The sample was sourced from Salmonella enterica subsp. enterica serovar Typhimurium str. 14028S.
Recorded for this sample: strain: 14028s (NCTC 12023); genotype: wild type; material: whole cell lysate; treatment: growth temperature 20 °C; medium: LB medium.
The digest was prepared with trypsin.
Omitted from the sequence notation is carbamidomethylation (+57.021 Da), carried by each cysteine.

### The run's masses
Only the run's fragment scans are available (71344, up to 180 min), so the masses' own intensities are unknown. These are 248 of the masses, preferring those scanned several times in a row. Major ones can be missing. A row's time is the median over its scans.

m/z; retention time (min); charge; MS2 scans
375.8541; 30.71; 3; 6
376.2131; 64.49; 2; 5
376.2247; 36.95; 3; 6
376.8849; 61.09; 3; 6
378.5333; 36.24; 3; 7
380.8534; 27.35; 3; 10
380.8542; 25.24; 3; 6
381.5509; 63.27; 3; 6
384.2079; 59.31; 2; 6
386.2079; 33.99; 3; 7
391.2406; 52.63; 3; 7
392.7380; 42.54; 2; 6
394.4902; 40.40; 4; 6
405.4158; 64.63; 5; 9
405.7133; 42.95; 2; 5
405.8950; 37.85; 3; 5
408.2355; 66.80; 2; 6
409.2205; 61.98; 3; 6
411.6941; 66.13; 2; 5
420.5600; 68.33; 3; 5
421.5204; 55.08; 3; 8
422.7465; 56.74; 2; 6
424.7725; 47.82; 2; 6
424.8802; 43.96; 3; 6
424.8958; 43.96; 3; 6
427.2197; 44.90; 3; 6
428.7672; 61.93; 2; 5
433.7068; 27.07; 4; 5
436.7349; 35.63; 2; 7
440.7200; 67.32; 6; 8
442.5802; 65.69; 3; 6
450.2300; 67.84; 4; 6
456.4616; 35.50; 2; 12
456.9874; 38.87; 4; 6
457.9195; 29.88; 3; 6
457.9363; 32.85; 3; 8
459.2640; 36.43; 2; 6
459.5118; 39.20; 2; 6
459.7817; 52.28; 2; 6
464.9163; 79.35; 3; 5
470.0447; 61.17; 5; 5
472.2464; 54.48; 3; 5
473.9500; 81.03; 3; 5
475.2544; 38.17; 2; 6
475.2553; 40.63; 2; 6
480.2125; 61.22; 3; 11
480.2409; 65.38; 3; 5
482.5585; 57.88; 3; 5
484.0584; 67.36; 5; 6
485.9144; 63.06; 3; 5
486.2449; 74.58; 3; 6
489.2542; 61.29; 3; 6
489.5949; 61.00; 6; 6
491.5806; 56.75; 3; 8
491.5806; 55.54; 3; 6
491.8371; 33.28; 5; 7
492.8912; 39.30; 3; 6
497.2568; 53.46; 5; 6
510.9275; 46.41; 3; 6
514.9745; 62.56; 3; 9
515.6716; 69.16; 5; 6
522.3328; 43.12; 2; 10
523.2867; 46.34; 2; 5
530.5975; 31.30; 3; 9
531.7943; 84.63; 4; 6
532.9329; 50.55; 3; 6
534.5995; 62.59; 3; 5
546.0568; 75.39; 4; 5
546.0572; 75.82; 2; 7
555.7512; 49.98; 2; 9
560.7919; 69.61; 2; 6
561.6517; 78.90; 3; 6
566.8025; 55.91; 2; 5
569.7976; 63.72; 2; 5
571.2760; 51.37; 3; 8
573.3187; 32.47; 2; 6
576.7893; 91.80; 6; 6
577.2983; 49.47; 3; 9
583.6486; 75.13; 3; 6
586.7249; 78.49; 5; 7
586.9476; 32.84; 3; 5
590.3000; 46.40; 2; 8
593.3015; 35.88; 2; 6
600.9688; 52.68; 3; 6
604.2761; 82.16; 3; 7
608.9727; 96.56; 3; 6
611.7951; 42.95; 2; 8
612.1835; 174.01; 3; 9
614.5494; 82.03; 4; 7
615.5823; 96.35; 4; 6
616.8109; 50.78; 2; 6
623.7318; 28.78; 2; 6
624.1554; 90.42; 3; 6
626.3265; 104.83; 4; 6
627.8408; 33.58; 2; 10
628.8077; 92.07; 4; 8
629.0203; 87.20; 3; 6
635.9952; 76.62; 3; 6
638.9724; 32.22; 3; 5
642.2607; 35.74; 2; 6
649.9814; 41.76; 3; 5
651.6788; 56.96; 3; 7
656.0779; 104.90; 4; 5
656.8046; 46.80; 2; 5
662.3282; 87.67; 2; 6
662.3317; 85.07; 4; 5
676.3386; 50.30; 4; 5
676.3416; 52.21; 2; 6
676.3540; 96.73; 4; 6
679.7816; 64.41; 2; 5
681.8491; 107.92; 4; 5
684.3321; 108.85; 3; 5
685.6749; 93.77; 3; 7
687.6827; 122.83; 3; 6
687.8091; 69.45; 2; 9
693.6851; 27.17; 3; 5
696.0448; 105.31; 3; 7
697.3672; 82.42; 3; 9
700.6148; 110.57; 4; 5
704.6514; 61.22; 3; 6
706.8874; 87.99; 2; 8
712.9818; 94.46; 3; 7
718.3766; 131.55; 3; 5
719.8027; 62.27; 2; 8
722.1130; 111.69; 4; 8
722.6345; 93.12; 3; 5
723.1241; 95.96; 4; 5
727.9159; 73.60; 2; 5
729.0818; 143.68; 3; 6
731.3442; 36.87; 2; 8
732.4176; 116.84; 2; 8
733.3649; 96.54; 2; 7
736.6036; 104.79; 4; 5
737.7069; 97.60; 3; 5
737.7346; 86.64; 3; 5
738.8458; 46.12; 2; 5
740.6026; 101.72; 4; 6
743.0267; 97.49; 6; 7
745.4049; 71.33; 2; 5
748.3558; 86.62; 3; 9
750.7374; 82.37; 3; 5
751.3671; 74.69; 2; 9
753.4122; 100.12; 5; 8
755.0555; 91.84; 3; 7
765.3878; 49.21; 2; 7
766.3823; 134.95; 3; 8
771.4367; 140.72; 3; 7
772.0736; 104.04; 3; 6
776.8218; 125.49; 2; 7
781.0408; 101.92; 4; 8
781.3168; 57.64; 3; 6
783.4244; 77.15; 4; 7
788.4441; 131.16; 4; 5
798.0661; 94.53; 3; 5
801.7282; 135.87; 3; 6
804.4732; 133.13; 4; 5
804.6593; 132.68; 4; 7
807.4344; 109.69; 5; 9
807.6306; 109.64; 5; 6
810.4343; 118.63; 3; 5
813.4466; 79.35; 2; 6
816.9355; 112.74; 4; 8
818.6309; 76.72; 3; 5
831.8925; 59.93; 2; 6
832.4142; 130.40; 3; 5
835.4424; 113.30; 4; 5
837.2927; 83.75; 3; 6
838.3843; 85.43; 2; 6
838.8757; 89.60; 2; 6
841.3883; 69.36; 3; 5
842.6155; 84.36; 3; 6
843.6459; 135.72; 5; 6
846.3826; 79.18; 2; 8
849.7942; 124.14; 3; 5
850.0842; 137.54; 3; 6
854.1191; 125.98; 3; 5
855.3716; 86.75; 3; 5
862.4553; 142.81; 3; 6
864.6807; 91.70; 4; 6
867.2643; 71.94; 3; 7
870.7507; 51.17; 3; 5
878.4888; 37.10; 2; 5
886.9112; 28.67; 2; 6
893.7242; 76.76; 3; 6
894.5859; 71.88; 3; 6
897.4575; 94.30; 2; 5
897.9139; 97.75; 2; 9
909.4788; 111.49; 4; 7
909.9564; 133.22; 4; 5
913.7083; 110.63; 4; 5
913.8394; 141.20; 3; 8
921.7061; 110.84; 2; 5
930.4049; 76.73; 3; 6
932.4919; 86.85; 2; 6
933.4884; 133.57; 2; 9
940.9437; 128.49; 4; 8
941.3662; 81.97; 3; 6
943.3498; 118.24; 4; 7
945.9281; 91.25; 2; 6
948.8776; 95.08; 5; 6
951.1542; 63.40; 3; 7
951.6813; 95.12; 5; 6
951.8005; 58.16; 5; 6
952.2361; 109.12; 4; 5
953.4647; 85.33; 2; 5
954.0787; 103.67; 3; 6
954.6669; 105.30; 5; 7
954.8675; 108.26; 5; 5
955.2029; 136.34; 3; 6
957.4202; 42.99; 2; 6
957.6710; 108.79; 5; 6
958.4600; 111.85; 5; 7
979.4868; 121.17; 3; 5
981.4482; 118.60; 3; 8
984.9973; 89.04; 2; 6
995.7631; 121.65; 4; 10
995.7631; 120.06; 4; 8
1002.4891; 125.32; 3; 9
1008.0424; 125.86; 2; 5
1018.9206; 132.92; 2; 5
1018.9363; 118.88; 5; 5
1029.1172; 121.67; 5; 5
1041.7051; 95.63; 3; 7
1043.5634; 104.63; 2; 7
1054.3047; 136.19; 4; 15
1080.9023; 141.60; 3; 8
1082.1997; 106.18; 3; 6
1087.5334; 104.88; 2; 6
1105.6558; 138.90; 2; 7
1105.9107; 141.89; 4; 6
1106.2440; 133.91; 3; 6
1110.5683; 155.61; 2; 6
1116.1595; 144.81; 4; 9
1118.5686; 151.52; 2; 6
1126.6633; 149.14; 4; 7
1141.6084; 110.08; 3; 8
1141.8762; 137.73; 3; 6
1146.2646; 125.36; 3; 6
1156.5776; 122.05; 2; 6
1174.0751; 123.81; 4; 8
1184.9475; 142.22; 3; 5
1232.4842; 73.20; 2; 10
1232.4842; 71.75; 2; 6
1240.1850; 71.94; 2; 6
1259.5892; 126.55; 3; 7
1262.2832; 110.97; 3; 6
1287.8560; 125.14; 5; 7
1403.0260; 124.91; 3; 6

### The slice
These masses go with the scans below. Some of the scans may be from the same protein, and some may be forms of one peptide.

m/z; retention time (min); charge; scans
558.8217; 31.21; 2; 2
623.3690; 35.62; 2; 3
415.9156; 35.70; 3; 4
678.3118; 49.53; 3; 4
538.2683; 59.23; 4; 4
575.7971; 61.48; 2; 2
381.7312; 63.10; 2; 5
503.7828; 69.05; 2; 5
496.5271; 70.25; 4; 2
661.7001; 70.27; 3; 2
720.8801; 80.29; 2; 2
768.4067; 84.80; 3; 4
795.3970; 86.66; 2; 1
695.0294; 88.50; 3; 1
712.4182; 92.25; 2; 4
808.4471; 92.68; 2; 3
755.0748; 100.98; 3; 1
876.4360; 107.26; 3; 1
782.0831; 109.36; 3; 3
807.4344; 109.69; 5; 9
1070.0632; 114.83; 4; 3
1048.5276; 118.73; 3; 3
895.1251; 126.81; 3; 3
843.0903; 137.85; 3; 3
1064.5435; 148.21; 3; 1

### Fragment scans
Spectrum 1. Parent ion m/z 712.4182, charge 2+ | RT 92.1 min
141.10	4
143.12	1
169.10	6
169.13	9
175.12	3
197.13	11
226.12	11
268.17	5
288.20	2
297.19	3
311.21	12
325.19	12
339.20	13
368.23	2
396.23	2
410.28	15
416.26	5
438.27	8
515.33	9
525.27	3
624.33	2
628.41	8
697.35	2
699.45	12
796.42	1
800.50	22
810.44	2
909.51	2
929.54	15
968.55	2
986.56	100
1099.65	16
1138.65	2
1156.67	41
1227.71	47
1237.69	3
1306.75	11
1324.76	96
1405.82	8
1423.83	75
Assignment: VPAGIGETAIVQIR [99%]
Protein: Aminomethyltransferase (gcvT, P64222)
Explained peaks:
mz,ion
175.12,y(1)
288.20,y(2)
416.26,y(3)
515.33,y(4)
628.41,y(5)
699.45,y(6)
800.50,y(7)
929.54,y(8)
986.56,y(9)
1099.65,y(10)
1156.67,y(11)
1227.71,y(12)
1324.76,y(13)
197.13,b(2)
268.17,b(3)
325.19,b(4)
438.27,b(5)
624.33,b(7)
796.42,b(9)
909.51,b(10)
968.55,y(9)-H2O
1138.65,y(11)-H2O
1306.75,y(13)-H2O
169.13,a(2)
297.19,a(4)
410.28,a(5)
1423.83,precursor
141.10,int(PA-CO)
169.10,int(PA)
226.12,int(PAG)
339.20,int(PAGI)
396.23,int(PAGIG)
525.27,int(PAGIGE)

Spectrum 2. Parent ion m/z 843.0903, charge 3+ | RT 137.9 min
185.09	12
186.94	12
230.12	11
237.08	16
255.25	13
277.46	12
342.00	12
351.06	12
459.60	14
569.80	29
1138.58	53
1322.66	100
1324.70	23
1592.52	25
Assignment: AFSLEPDAAFGVPSPDLIQYFSR [60%]
Protein: Peptidyl-prolyl cis-trans isomerase (slpA, A0A0F6AWH4), if the peptide is right
Explained peaks:
mz,ion
1138.58,y(9)
569.80,y(9)^2
1322.66,y(11)
185.09,int(PS)

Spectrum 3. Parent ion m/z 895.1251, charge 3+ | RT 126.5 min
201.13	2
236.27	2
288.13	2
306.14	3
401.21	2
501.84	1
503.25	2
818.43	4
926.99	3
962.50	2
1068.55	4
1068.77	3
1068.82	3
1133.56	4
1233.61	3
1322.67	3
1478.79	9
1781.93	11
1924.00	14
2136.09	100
Assignment: AFSLEPDAAFGVPSPDLIQYFSRR [90%]
Protein: Peptidyl-prolyl cis-trans isomerase (slpA, A0A0F6AWH4)
Explained peaks:
mz,ion
1478.79,y(12)
1781.93,y(15)
926.99,y(16)^2
1924.00,y(17)
962.50,y(17)^2
2136.09,y(19)
1068.55,y(19)^2
306.14,b(3)
288.13,b(3)-H2O
201.13,int(SL)

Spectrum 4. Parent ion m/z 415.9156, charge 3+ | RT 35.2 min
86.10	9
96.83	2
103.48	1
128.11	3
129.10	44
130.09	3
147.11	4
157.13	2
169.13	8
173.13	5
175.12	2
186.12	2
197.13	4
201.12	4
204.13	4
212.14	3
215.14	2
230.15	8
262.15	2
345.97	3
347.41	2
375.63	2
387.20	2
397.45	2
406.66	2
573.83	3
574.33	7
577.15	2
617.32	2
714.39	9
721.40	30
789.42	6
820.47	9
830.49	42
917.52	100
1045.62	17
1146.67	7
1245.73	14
Assignment: VTKPVFVRN[+0.9840]GK [98%]
Protein: Aminomethyltransferase (gcvT, P64222)
Explained peaks:
mz,ion
147.11,y(1)
204.13,y(2)
574.33,y(5)
721.40,y(6)
820.47,y(7)
917.52,y(8)
1045.62,y(9)
1146.67,y(10)
573.83,y(10)^2
201.12,b(2)
129.10,y(1)-H2O
130.09,y(1)-NH3
186.12,y(2)-H2O
173.13,a(2)
1245.73,precursor
169.13,int(PV-CO)
197.13,int(PV)
212.14,int(TK-H2O)
230.15,int(TK)
714.39,int(PVFVRN[+0.9840])

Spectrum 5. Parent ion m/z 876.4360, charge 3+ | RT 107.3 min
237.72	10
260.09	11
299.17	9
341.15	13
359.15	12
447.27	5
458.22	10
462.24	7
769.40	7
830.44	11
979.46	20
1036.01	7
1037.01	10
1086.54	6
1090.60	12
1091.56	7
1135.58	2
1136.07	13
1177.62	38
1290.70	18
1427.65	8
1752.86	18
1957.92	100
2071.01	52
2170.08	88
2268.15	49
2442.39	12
Assignment: DGSVVVLGFTDRIGSDAYNQGLSEK [90%]
Protein: Outer membrane protein A (ompA, P02936)
Explained peaks:
mz,ion
769.40,y(14)^2
1957.92,y(18)
979.46,y(18)^2
2071.01,y(19)
1036.01,y(19)^2
2170.08,y(20)
260.09,b(3)
359.15,b(4)
458.22,b(5)
341.15,b(4)-H2O
Further peaks fit a co-eluting peptide: VAQYLSFLEQNQIAK [z=2] - b(3) 299.17, b(4) 462.24, y(7) 830.44, y(9) 1090.60, y(10) 1177.62, y(11) 1290.70

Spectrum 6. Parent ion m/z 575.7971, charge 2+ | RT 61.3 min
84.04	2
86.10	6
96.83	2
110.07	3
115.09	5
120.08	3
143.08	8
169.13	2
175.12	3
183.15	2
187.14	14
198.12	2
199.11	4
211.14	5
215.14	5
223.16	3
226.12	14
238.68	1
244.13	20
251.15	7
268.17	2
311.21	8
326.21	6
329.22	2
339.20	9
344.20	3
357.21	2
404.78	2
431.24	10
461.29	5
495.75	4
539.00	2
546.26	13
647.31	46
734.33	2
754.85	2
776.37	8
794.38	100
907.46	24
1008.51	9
Assignment: AATLFTDQQR [99%]
Protein: Aminomethyltransferase (gcvT, P64222)
Explained peaks:
mz,ion
175.12,y(1)
431.24,y(3)
546.26,y(4)
647.31,y(5)
794.38,y(6)
907.46,y(7)
1008.51,y(8)
143.08,b(2)
244.13,b(3)
357.21,b(4)
776.37,y(6)-H2O
495.75,y(8)-H2O^2
226.12,b(3)-H2O
339.20,b(4)-H2O
115.09,a(2)
329.22,a(4)
187.14,int(TL-CO)
215.14,int(TL)
84.04,imm. Q-NH3
86.10,imm. L/I
120.08,imm. F

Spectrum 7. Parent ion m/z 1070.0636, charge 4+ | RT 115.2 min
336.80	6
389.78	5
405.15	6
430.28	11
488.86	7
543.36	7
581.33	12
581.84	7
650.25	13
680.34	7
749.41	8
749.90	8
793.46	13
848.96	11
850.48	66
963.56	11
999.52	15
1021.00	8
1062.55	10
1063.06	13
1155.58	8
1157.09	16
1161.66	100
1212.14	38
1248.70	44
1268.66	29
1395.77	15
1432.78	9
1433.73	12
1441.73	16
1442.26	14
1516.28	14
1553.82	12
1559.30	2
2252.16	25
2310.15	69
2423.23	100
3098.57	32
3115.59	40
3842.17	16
Assignment: GVLRNELPVRFTDAQGNQQEGIITSGTFSPTLGYSIALAR [90%]
Protein: Aminomethyltransferase (gcvT, P64222)
Explained peaks:
mz,ion
430.28,y(4)
543.36,y(5)
793.46,y(7)
850.48,y(8)
963.56,y(9)
1161.66,y(11)
581.33,y(11)^2
1248.70,y(12)
1395.77,y(13)
1553.82,y(15)
749.41,b(13)^2
848.96,b(15)^2
1062.55,b(19)^2
2310.15,b(21)
1155.58,b(21)^2
2423.23,b(22)
1212.14,b(22)^2
1268.66,b(23)^2
1441.73,b(27)^2
3098.57,b(29)-H2O

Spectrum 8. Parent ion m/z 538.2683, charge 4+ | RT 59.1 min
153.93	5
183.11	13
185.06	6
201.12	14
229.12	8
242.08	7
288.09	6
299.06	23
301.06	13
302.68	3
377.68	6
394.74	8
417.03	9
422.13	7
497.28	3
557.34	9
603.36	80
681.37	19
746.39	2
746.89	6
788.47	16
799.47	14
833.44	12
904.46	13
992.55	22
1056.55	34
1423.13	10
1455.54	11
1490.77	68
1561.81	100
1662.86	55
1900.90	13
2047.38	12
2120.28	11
Assignment: LDDGSTAESTRNN[+0.9840]GKPALFR [85%]; alternatively LDDGSTAESTRN[+0.9840]NGKPALFR [5%]
Protein: Peptidyl-prolyl cis-trans isomerase (slpA, A0A0F6AWH4)
Explained peaks for the leading candidate:
mz,ion
603.36,y(5)
788.47,y(7)
394.74,y(7)^2
681.37,y(12)^2
1490.77,y(13)
1561.81,y(14)
1662.86,y(15)
229.12,b(2)
201.12,a(2)

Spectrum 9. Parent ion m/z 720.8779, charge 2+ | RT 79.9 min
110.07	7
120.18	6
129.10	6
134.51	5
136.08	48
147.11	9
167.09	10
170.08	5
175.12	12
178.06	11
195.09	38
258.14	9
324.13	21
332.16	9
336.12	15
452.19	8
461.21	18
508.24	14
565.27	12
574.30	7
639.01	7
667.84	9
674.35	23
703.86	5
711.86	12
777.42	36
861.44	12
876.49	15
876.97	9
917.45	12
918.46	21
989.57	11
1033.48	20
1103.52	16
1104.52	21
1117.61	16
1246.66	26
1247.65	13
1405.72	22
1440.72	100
Assignment: GHEQLVGLVMTEK [99%]
Protein: Aminomethyltransferase (gcvT, P64222)
Explained peaks:
mz,ion
147.11,y(1)
508.24,y(4)
777.42,y(7)
876.49,y(8)
989.57,y(9)
1246.66,y(11)
195.09,b(2)
324.13,b(3)
452.19,b(4)
565.27,b(5)
129.10,y(1)-H2O
258.14,y(2)-H2O
574.30,b(11)-H2O^2
167.09,a(2)
332.16,int(VMT)
461.21,int(VMTE)
110.07,imm. H

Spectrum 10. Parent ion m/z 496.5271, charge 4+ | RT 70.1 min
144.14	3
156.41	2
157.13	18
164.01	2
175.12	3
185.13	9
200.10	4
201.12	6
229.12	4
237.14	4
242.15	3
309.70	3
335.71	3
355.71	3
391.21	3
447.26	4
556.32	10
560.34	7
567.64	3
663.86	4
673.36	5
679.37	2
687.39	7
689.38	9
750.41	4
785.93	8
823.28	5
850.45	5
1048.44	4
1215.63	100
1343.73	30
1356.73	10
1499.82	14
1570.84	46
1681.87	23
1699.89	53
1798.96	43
Assignment: ALVEAGVKPCGLGARDTLR [90%]
Protein: Aminomethyltransferase (gcvT, P64222)
Explained peaks:
mz,ion
175.12,y(1)
1215.63,y(11)
1343.73,y(12)
1499.82,y(14)
750.41,y(14)^2
1570.84,y(15)
785.93,y(15)^2
1699.89,y(16)
850.45,y(16)^2
1798.96,y(17)
185.13,b(2)
663.86,y(12)-NH3^2
1681.87,y(16)-H2O
157.13,a(2)
229.12,int(VE)
242.15,int(LGA)
Further peaks fit a co-eluting peptide: ISRAQLQEIAQTK [z=3] - b(2) 201.12, y(4) 447.26, b(5) 556.32, y(5) 560.34, y(6) 689.38

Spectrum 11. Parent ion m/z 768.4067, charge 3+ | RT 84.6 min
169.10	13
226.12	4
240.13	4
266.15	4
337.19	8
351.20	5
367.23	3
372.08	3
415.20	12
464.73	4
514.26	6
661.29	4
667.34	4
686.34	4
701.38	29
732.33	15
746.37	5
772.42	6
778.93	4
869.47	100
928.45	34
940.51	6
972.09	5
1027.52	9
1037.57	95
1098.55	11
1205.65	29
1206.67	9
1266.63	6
Assignment: FGQQEAAPVVAPAPAPAPEVQTK [90%]
Protein: Outer membrane protein A (ompA, P02936)
Explained peaks:
mz,ion
701.38,y(6)
351.20,y(6)^2
772.42,y(7)
869.47,y(8)
940.51,y(9)
1037.57,y(10)
1205.65,y(12)
661.29,b(6)
732.33,b(7)
928.45,b(9)
1027.52,b(10)
1098.55,b(11)
1266.63,b(13)
169.10,int(AP)
240.13,int(AAP)
266.15,int(PAP)
337.19,int(APAP)
367.23,int(APVV)

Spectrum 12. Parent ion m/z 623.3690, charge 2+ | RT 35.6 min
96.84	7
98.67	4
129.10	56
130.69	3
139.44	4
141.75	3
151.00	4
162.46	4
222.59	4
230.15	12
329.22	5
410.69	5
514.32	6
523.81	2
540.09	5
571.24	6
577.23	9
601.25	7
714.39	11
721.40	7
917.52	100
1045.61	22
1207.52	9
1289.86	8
Same neutral mass as scan 4, at another charge and at about the same time. Shared peaks include that scan's y(6), y(8) and y(9).
Assignment: VTKPVFVRN[+0.9840]GK [55%]
Protein: Aminomethyltransferase (gcvT, P64222), if the peptide is right
Explained peaks:
mz,ion
721.40,y(6)
917.52,y(8)
1045.61,y(9)
329.22,b(3)
129.10,y(1)-H2O
230.15,int(TK)
714.39,int(PVFVRN[+0.9840])

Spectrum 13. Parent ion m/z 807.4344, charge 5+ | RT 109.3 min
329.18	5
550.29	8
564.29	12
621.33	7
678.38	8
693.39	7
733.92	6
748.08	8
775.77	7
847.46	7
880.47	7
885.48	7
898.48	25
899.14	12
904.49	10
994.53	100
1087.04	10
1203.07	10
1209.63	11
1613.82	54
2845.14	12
Assignment: unassigned

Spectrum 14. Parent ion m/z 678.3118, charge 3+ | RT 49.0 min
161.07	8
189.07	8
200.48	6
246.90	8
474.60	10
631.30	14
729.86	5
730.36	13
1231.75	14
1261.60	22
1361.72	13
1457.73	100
Assignment: GMGESNPVTGNTCDNVKPR [60%]
Protein: Outer membrane protein A (ompA, P02936), if the peptide is right
Explained peaks:
mz,ion
1261.60,y(11)
631.30,y(11)^2
1457.73,y(13)
189.07,b(2)
161.07,a(2)

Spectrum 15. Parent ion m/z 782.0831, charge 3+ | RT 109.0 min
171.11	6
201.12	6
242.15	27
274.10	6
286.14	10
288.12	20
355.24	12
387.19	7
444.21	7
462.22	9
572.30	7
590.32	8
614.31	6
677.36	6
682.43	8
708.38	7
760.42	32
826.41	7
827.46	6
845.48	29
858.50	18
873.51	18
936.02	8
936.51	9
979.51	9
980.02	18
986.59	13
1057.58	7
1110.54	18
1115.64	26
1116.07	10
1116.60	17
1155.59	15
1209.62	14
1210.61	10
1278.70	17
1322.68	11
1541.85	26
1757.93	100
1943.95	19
Assignment: LGDTSLSEGLEQQLLGLKEGEK [99%]
Protein: Peptidyl-prolyl cis-trans isomerase (slpA, A0A0F6AWH4)
Explained peaks:
mz,ion
462.22,y(4)
590.32,y(5)
760.42,y(7)
873.51,y(8)
986.59,y(9)
1541.85,y(14)
1757.93,y(16)
936.02,y(17)^2
1116.07,y(21)^2
171.11,b(2)
286.14,b(3)
387.19,b(4)
444.21,y(4)-H2O
572.30,y(5)-H2O
677.36,y(12)-H2O^2
201.12,int(SL)
242.15,int(QL)
274.10,int(GDT)
355.24,int(QLL)
Further peaks fit a co-eluting peptide: TGELYAYMHYGVTPDILTTAK [z=3] - b(3) 288.12, y(8) 858.50, y(11) 1115.64, y(12) 1278.70

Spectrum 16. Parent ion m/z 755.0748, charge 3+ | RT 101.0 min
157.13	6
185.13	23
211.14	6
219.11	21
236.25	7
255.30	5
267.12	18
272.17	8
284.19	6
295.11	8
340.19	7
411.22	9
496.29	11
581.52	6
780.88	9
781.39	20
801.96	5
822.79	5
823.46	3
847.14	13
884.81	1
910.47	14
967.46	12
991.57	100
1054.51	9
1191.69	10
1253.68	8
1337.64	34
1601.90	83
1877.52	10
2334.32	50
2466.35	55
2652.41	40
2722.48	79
Assignment: LAVCSMPLEASLPSHSVIVPR [90%]
Protein: Beta sliding clamp (dnaN, P26464)
Explained peaks:
mz,ion
272.17,y(2)
991.57,y(9)
496.29,y(9)^2
1191.69,y(11)
1601.90,y(15)
185.13,b(2)
284.19,b(3)
1054.51,b(10)-H2O
157.13,a(2)
340.19,int(PLE)
411.22,int(PLEA)

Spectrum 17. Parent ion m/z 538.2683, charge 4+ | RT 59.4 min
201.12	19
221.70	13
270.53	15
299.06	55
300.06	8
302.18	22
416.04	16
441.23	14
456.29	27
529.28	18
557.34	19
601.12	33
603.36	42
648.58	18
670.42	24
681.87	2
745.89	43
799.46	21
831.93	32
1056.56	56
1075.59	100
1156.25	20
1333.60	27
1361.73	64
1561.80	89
Assignment: LDDGSTAESTRNN[+0.9840]GKPALFR [70%]; alternatively LDDGSTAESTRN[+0.9840]NGKPALFR [20%]
Protein: Peptidyl-prolyl cis-trans isomerase (slpA, A0A0F6AWH4)
Explained peaks for the leading candidate:
mz,ion
603.36,y(5)
302.18,y(5)^2
1361.73,y(12)
745.89,y(13)^2
1561.80,y(14)
831.93,y(15)^2
201.12,a(2)

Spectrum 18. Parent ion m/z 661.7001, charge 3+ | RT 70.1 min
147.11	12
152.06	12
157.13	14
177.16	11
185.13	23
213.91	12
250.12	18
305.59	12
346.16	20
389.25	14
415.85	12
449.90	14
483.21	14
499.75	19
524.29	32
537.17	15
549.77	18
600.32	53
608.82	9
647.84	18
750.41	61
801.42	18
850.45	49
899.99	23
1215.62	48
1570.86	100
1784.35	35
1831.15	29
Same neutral mass as scan 10, in a different charge state and at about the same time. Recurring here: scan 10's b(2), y(11), y(14)^2, y(15) and y(16)^2.
Assignment: ALVEAGVKPCGLGARDTLR [90%]
Protein: Aminomethyltransferase (gcvT, P64222)
Explained peaks:
mz,ion
389.25,y(3)
1215.62,y(11)
750.41,y(14)^2
1570.86,y(15)
850.45,y(16)^2
899.99,y(17)^2
600.32,y(17)^3
185.13,b(2)
157.13,a(2)

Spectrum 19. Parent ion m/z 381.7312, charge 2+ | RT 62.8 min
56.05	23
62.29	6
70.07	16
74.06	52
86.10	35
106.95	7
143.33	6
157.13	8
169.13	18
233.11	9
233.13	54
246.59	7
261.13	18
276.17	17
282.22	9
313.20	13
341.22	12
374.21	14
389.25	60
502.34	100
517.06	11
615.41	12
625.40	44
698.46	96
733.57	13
Assignment: no confident match

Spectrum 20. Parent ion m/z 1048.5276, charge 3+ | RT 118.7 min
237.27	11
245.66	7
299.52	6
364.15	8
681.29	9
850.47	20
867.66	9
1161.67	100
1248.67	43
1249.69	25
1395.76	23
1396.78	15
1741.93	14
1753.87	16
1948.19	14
Against scan 7, this peptide measures about 1133.66 Da lighter. Recurring here: scan 7's y(8), y(11) and y(13).
Assignment: FTDAQGNQQEGIITSGTFSPTLGYSIALAR [60%]
Protein: Aminomethyltransferase (gcvT, P64222), if the peptide is right
Explained peaks:
mz,ion
850.47,y(8)
1161.67,y(11)
1248.67,y(12)
1395.76,y(13)
1741.93,y(17)
364.15,b(3)

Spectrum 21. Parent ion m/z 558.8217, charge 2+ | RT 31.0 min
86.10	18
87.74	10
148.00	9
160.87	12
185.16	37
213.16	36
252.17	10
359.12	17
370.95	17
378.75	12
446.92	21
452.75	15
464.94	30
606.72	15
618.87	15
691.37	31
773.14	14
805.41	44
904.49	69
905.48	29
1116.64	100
Assignment: LVVNSATREK [90%]
Protein: Aminomethyltransferase (gcvT, P64222)
Explained peaks:
mz,ion
691.37,y(6)
805.41,y(7)
904.49,y(8)
452.75,y(8)^2
213.16,b(2)
185.16,a(2)
1116.64,precursor
86.10,imm. L/I

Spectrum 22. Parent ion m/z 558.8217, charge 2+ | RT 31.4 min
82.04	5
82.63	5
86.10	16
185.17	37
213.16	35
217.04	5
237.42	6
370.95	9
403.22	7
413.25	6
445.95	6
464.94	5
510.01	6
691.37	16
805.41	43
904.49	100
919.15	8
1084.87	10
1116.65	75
The same precursor as scan 21 and at about the same time. The peaks in common include scan 21's b(2), y(6), y(7) and y(8).
Assignment: LVVNSATREK [90%]
Protein: Aminomethyltransferase (gcvT, P64222)
Explained peaks:
mz,ion
691.37,y(6)
805.41,y(7)
403.22,y(7)^2
904.49,y(8)
213.16,b(2)
185.17,a(2)
86.10,imm. L/I

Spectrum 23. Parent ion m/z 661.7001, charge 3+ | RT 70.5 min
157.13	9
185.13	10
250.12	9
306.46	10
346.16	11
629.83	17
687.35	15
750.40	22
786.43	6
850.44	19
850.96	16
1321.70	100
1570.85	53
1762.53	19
The same precursor as scan 18 and at about the same time. The peaks in common include scan 18's b(2), y(14)^2, y(15) and y(16)^2.
Assignment: ALVEAGVKPCGLGARDTLR [60%]
Protein: Aminomethyltransferase (gcvT, P64222), if the peptide is right
Explained peaks:
mz,ion
750.40,y(14)^2
1570.85,y(15)
850.44,y(16)^2
185.13,b(2)
157.13,a(2)

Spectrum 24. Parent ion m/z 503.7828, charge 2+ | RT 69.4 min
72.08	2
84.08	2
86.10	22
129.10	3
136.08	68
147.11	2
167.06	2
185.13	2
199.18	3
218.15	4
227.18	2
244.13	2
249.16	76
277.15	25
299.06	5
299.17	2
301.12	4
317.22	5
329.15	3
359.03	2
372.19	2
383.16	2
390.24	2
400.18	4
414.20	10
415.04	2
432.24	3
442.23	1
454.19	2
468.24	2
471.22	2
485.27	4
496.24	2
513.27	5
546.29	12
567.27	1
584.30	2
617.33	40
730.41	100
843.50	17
Assignment: YLLANDVAK [99%]
Protein: Aminomethyltransferase (gcvT, P64222)
Explained peaks:
mz,ion
147.11,y(1)
218.15,y(2)
317.22,y(3)
432.24,y(4)
546.29,y(5)
617.33,y(6)
730.41,y(7)
843.50,y(8)
277.15,b(2)
390.24,b(3)
129.10,y(1)-H2O
249.16,a(2)
185.13,int(LA)
199.18,int(LL-CO)
227.18,int(LL)
299.17,int(LAN)
301.12,int(AND)
329.15,int(NDV)
400.18,int(ANDV)
414.20,int(LAND)
72.08,imm. V
84.08,imm. K-NH3
86.10,imm. L/I
136.08,imm. Y

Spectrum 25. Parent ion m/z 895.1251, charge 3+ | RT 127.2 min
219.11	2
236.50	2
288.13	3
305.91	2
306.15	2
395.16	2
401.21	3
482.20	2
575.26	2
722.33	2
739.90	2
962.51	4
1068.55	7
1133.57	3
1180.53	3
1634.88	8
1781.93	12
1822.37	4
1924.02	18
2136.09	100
The same precursor as scan 3. Shared peaks include scan 3's b(3), y(15), y(17), y(17)^2, y(19) and y(19)^2.
Assignment: AFSLEPDAAFGVPSPDLIQYFSRR [90%]
Protein: Peptidyl-prolyl cis-trans isomerase (slpA, A0A0F6AWH4)
Explained peaks:
mz,ion
739.90,y(12)^2
1634.88,y(14)
1781.93,y(15)
1924.02,y(17)
962.51,y(17)^2
2136.09,y(19)
1068.55,y(19)^2
219.11,b(2)
306.15,b(3)
288.13,b(3)-H2O

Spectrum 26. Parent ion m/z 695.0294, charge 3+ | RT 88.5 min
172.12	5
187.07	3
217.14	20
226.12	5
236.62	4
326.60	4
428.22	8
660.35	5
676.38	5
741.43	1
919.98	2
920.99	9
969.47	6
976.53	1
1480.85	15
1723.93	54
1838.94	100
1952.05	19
Assignment: MLDGGENPLRVQIGSNNIR [90%]
Protein: Beta sliding clamp (dnaN, P26464)
Explained peaks:
mz,ion
660.35,y(6)
1480.85,y(13)
1723.93,y(16)
1838.94,y(17)
919.98,y(17)^2
1952.05,y(18)
976.53,y(18)^2
217.14,a(2)
187.07,int(GE)

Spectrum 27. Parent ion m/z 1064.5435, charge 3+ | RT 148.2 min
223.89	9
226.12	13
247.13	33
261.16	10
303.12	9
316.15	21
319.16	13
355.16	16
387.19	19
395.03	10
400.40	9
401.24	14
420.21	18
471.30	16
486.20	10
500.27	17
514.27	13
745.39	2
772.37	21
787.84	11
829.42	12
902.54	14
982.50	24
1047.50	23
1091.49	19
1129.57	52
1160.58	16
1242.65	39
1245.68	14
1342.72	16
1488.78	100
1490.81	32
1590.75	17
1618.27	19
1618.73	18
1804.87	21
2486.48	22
Assignment: LSDIAPTMLSLMGMEIPQEMTGKPLFIVE [90%]
Protein: 2,3-bisphosphoglycerate-independent phosphoglycerate mutase (gpmI, Q8ZL56)
Explained peaks:
mz,ion
247.13,y(2)
902.54,y(8)
1488.78,y(13)
316.15,b(3)
500.27,b(5)
829.42,b(8)
1590.75,b(15)
355.16,int(PQE)
387.19,int(SDIA)
471.30,int(PLFI)
486.20,int(PQEM)

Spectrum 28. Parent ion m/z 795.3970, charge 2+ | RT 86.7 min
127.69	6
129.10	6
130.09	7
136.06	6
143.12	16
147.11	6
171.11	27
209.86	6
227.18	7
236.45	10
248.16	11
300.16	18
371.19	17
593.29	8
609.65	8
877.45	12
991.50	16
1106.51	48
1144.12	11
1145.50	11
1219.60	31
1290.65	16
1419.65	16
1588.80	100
Assignment: AVEALDNCIEQVTK [99%]
Protein: 2,3-bisphosphoglycerate-independent phosphoglycerate mutase (gpmI, Q8ZL56)
Explained peaks:
mz,ion
147.11,y(1)
248.16,y(2)
877.45,y(7)
991.50,y(8)
1106.51,y(9)
1219.60,y(10)
1290.65,y(11)
171.11,b(2)
300.16,b(3)
371.19,b(4)
129.10,y(1)-H2O
130.09,y(1)-NH3
143.12,a(2)

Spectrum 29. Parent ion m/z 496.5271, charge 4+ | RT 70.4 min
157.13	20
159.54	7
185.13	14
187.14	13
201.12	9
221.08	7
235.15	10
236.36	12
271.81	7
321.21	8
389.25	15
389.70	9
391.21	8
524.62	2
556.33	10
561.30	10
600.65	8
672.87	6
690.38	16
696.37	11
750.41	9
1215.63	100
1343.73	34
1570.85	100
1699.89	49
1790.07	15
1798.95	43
The same precursor as scan 10 and at about the same time. Recurring here: that scan's b(2), y(11), y(12), y(14)^2, y(15), y(16) and y(17).
Assignment: ALVEAGVKPCGLGARDTLR [90%]
Protein: Aminomethyltransferase (gcvT, P64222)
Explained peaks:
mz,ion
389.25,y(3)
1215.63,y(11)
1343.73,y(12)
750.41,y(14)^2
1570.85,y(15)
1699.89,y(16)
1798.95,y(17)
185.13,b(2)
157.13,a(2)

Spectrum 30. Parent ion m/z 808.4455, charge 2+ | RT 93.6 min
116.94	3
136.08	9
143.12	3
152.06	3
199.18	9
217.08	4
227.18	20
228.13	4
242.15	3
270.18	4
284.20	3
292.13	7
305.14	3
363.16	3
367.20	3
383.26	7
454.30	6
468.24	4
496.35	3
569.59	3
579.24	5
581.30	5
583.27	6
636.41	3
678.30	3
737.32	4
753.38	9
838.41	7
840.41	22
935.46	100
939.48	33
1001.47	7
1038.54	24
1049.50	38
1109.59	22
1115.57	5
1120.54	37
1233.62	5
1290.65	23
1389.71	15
Assignment: LIVGLANPGAEYAATR [99%]
Protein: Peptidyl-tRNA hydrolase (pth, A0A0F6B281)
Explained peaks:
mz,ion
581.30,y(5)
838.41,y(8)
935.46,y(9)
468.24,y(9)^2
1049.50,y(10)
1120.54,y(11)
1233.62,y(12)
1290.65,y(13)
1389.71,y(14)
227.18,b(2)
383.26,b(4)
496.35,b(5)
199.18,a(2)
242.15,int(GLA)
270.18,int(IVG)
136.08,imm. Y
Further peaks fit a co-eluting peptide: TDYQAVVSGISEGYK [z=2] - b(2) 217.08, y(3) 367.20, b(5) 579.24, y(5) 583.27, y(7) 753.38, y(8) 840.41, y(9) 939.48, y(10) 1038.54, y(11) 1109.59

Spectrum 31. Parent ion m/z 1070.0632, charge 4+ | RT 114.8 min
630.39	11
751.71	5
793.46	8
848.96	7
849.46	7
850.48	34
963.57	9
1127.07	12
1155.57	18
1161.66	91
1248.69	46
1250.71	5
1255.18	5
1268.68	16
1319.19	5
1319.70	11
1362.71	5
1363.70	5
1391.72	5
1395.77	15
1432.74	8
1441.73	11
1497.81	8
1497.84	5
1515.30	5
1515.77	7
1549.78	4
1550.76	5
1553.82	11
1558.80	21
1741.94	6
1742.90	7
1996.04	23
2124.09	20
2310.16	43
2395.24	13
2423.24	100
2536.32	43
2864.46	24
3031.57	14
The same precursor as scan 7 and at about the same time. Recurring here: that scan's b(27)^2, y(7), y(8), y(9), y(11), y(12), y(13) and y(15).
Assignment: GVLRNELPVRFTDAQGNQQEGIITSGTFSPTLGYSIALAR [90%]
Protein: Aminomethyltransferase (gcvT, P64222)
Explained peaks:
mz,ion
630.39,y(6)
793.46,y(7)
850.48,y(8)
963.57,y(9)
1161.66,y(11)
1248.69,y(12)
1395.77,y(13)
1553.82,y(15)
1741.94,y(17)
1497.81,b(13)
848.96,b(15)^2
1996.04,b(18)
2124.09,b(19)
1127.07,b(20)^2
751.71,b(20)^3
2310.16,b(21)
1155.57,b(21)^2
2423.24,b(22)
2536.32,b(23)
1268.68,b(23)^2
1319.19,b(24)^2
1362.71,b(25)^2
1441.73,b(27)^2
1515.30,b(28)^2
1558.80,b(29)^2
1742.90,b(33)^2
2864.46,b(27)-H2O
1432.74,b(27)-H2O^2
1549.78,b(29)-H2O^2
2395.24,a(22)
1319.70,b(24)^2+i

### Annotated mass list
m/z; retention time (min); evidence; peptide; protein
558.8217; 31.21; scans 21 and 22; LVVNSATREK; gcvT
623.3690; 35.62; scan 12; VTKPVFVRN[+0.9840]GK (uncertain); gcvT, if the peptide is right
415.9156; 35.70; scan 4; VTKPVFVRN[+0.9840]GK; gcvT
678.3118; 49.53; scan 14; GMGESNPVTGNTCDNVKPR (uncertain); ompA, if the peptide is right
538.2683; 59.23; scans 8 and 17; LDDGSTAESTRNN[+0.9840]GKPALFR (site uncertain); slpA
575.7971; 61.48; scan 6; AATLFTDQQR; gcvT
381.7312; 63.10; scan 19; unknown; -
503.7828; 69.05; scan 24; YLLANDVAK; gcvT
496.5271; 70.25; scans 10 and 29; ALVEAGVKPCGLGARDTLR; gcvT
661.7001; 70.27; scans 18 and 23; ALVEAGVKPCGLGARDTLR; gcvT
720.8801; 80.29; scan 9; GHEQLVGLVMTEK; gcvT
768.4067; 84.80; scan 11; FGQQEAAPVVAPAPAPAPEVQTK; ompA
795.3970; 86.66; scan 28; AVEALDNCIEQVTK; gpmI
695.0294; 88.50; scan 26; MLDGGENPLRVQIGSNNIR; dnaN
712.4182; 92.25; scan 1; VPAGIGETAIVQIR; gcvT
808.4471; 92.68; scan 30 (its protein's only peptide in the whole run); LIVGLANPGAEYAATR; pth (rests on one peptide)
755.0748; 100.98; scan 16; LAVCSMPLEASLPSHSVIVPR; dnaN
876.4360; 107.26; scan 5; DGSVVVLGFTDRIGSDAYNQGLSEK; ompA
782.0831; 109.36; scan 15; LGDTSLSEGLEQQLLGLKEGEK; slpA
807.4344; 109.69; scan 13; unknown; -
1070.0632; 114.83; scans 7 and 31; GVLRNELPVRFTDAQGNQQEGIITSGTFSPTLGYSIALAR; gcvT
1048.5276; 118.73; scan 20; FTDAQGNQQEGIITSGTFSPTLGYSIALAR (uncertain); gcvT, if the peptide is right
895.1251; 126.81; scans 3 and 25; AFSLEPDAAFGVPSPDLIQYFSRR; slpA
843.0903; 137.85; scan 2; AFSLEPDAAFGVPSPDLIQYFSR (uncertain); slpA, if the peptide is right
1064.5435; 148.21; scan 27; LSDIAPTMLSLMGMEIPQEMTGKPLFIVE; gpmI

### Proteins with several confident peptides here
- Scans 1, 4, 6, 7, 9, 10, 18, 21, 22, 24, 29 and 31: 8 peptides of Aminomethyltransferase (gcvT, P64222). These scans cover residues 68-76, 111-120, 156-165, 210-228, 277-343 and 351-361 of its 364 residues. Scans 12, 20 and 23 may belong here too.
- Scans 3, 8, 15, 17 and 25: 3 peptides of Peptidyl-prolyl cis-trans isomerase (slpA, A0A0F6AWH4). These scans cover residues 19-60 and 62-85 of its 149 residues. Scan 2 may belong here too.
- Scans 5 and 11: 2 peptides of Outer membrane protein A (ompA, P02936). These scans cover residues 195-217 and 256-280 of its 350 residues. Scan 14 may belong here too.
- Scans 16 and 26: 2 peptides of Beta sliding clamp (dnaN, P26464). These scans cover residues 177-197 and 206-224 of its 366 residues.
- Scans 27 and 28: 2 peptides of 2,3-bisphosphoglycerate-independent phosphoglycerate mutase (gpmI, Q8ZL56). These scans cover residues 417-430 and 486-514 of its 514 residues.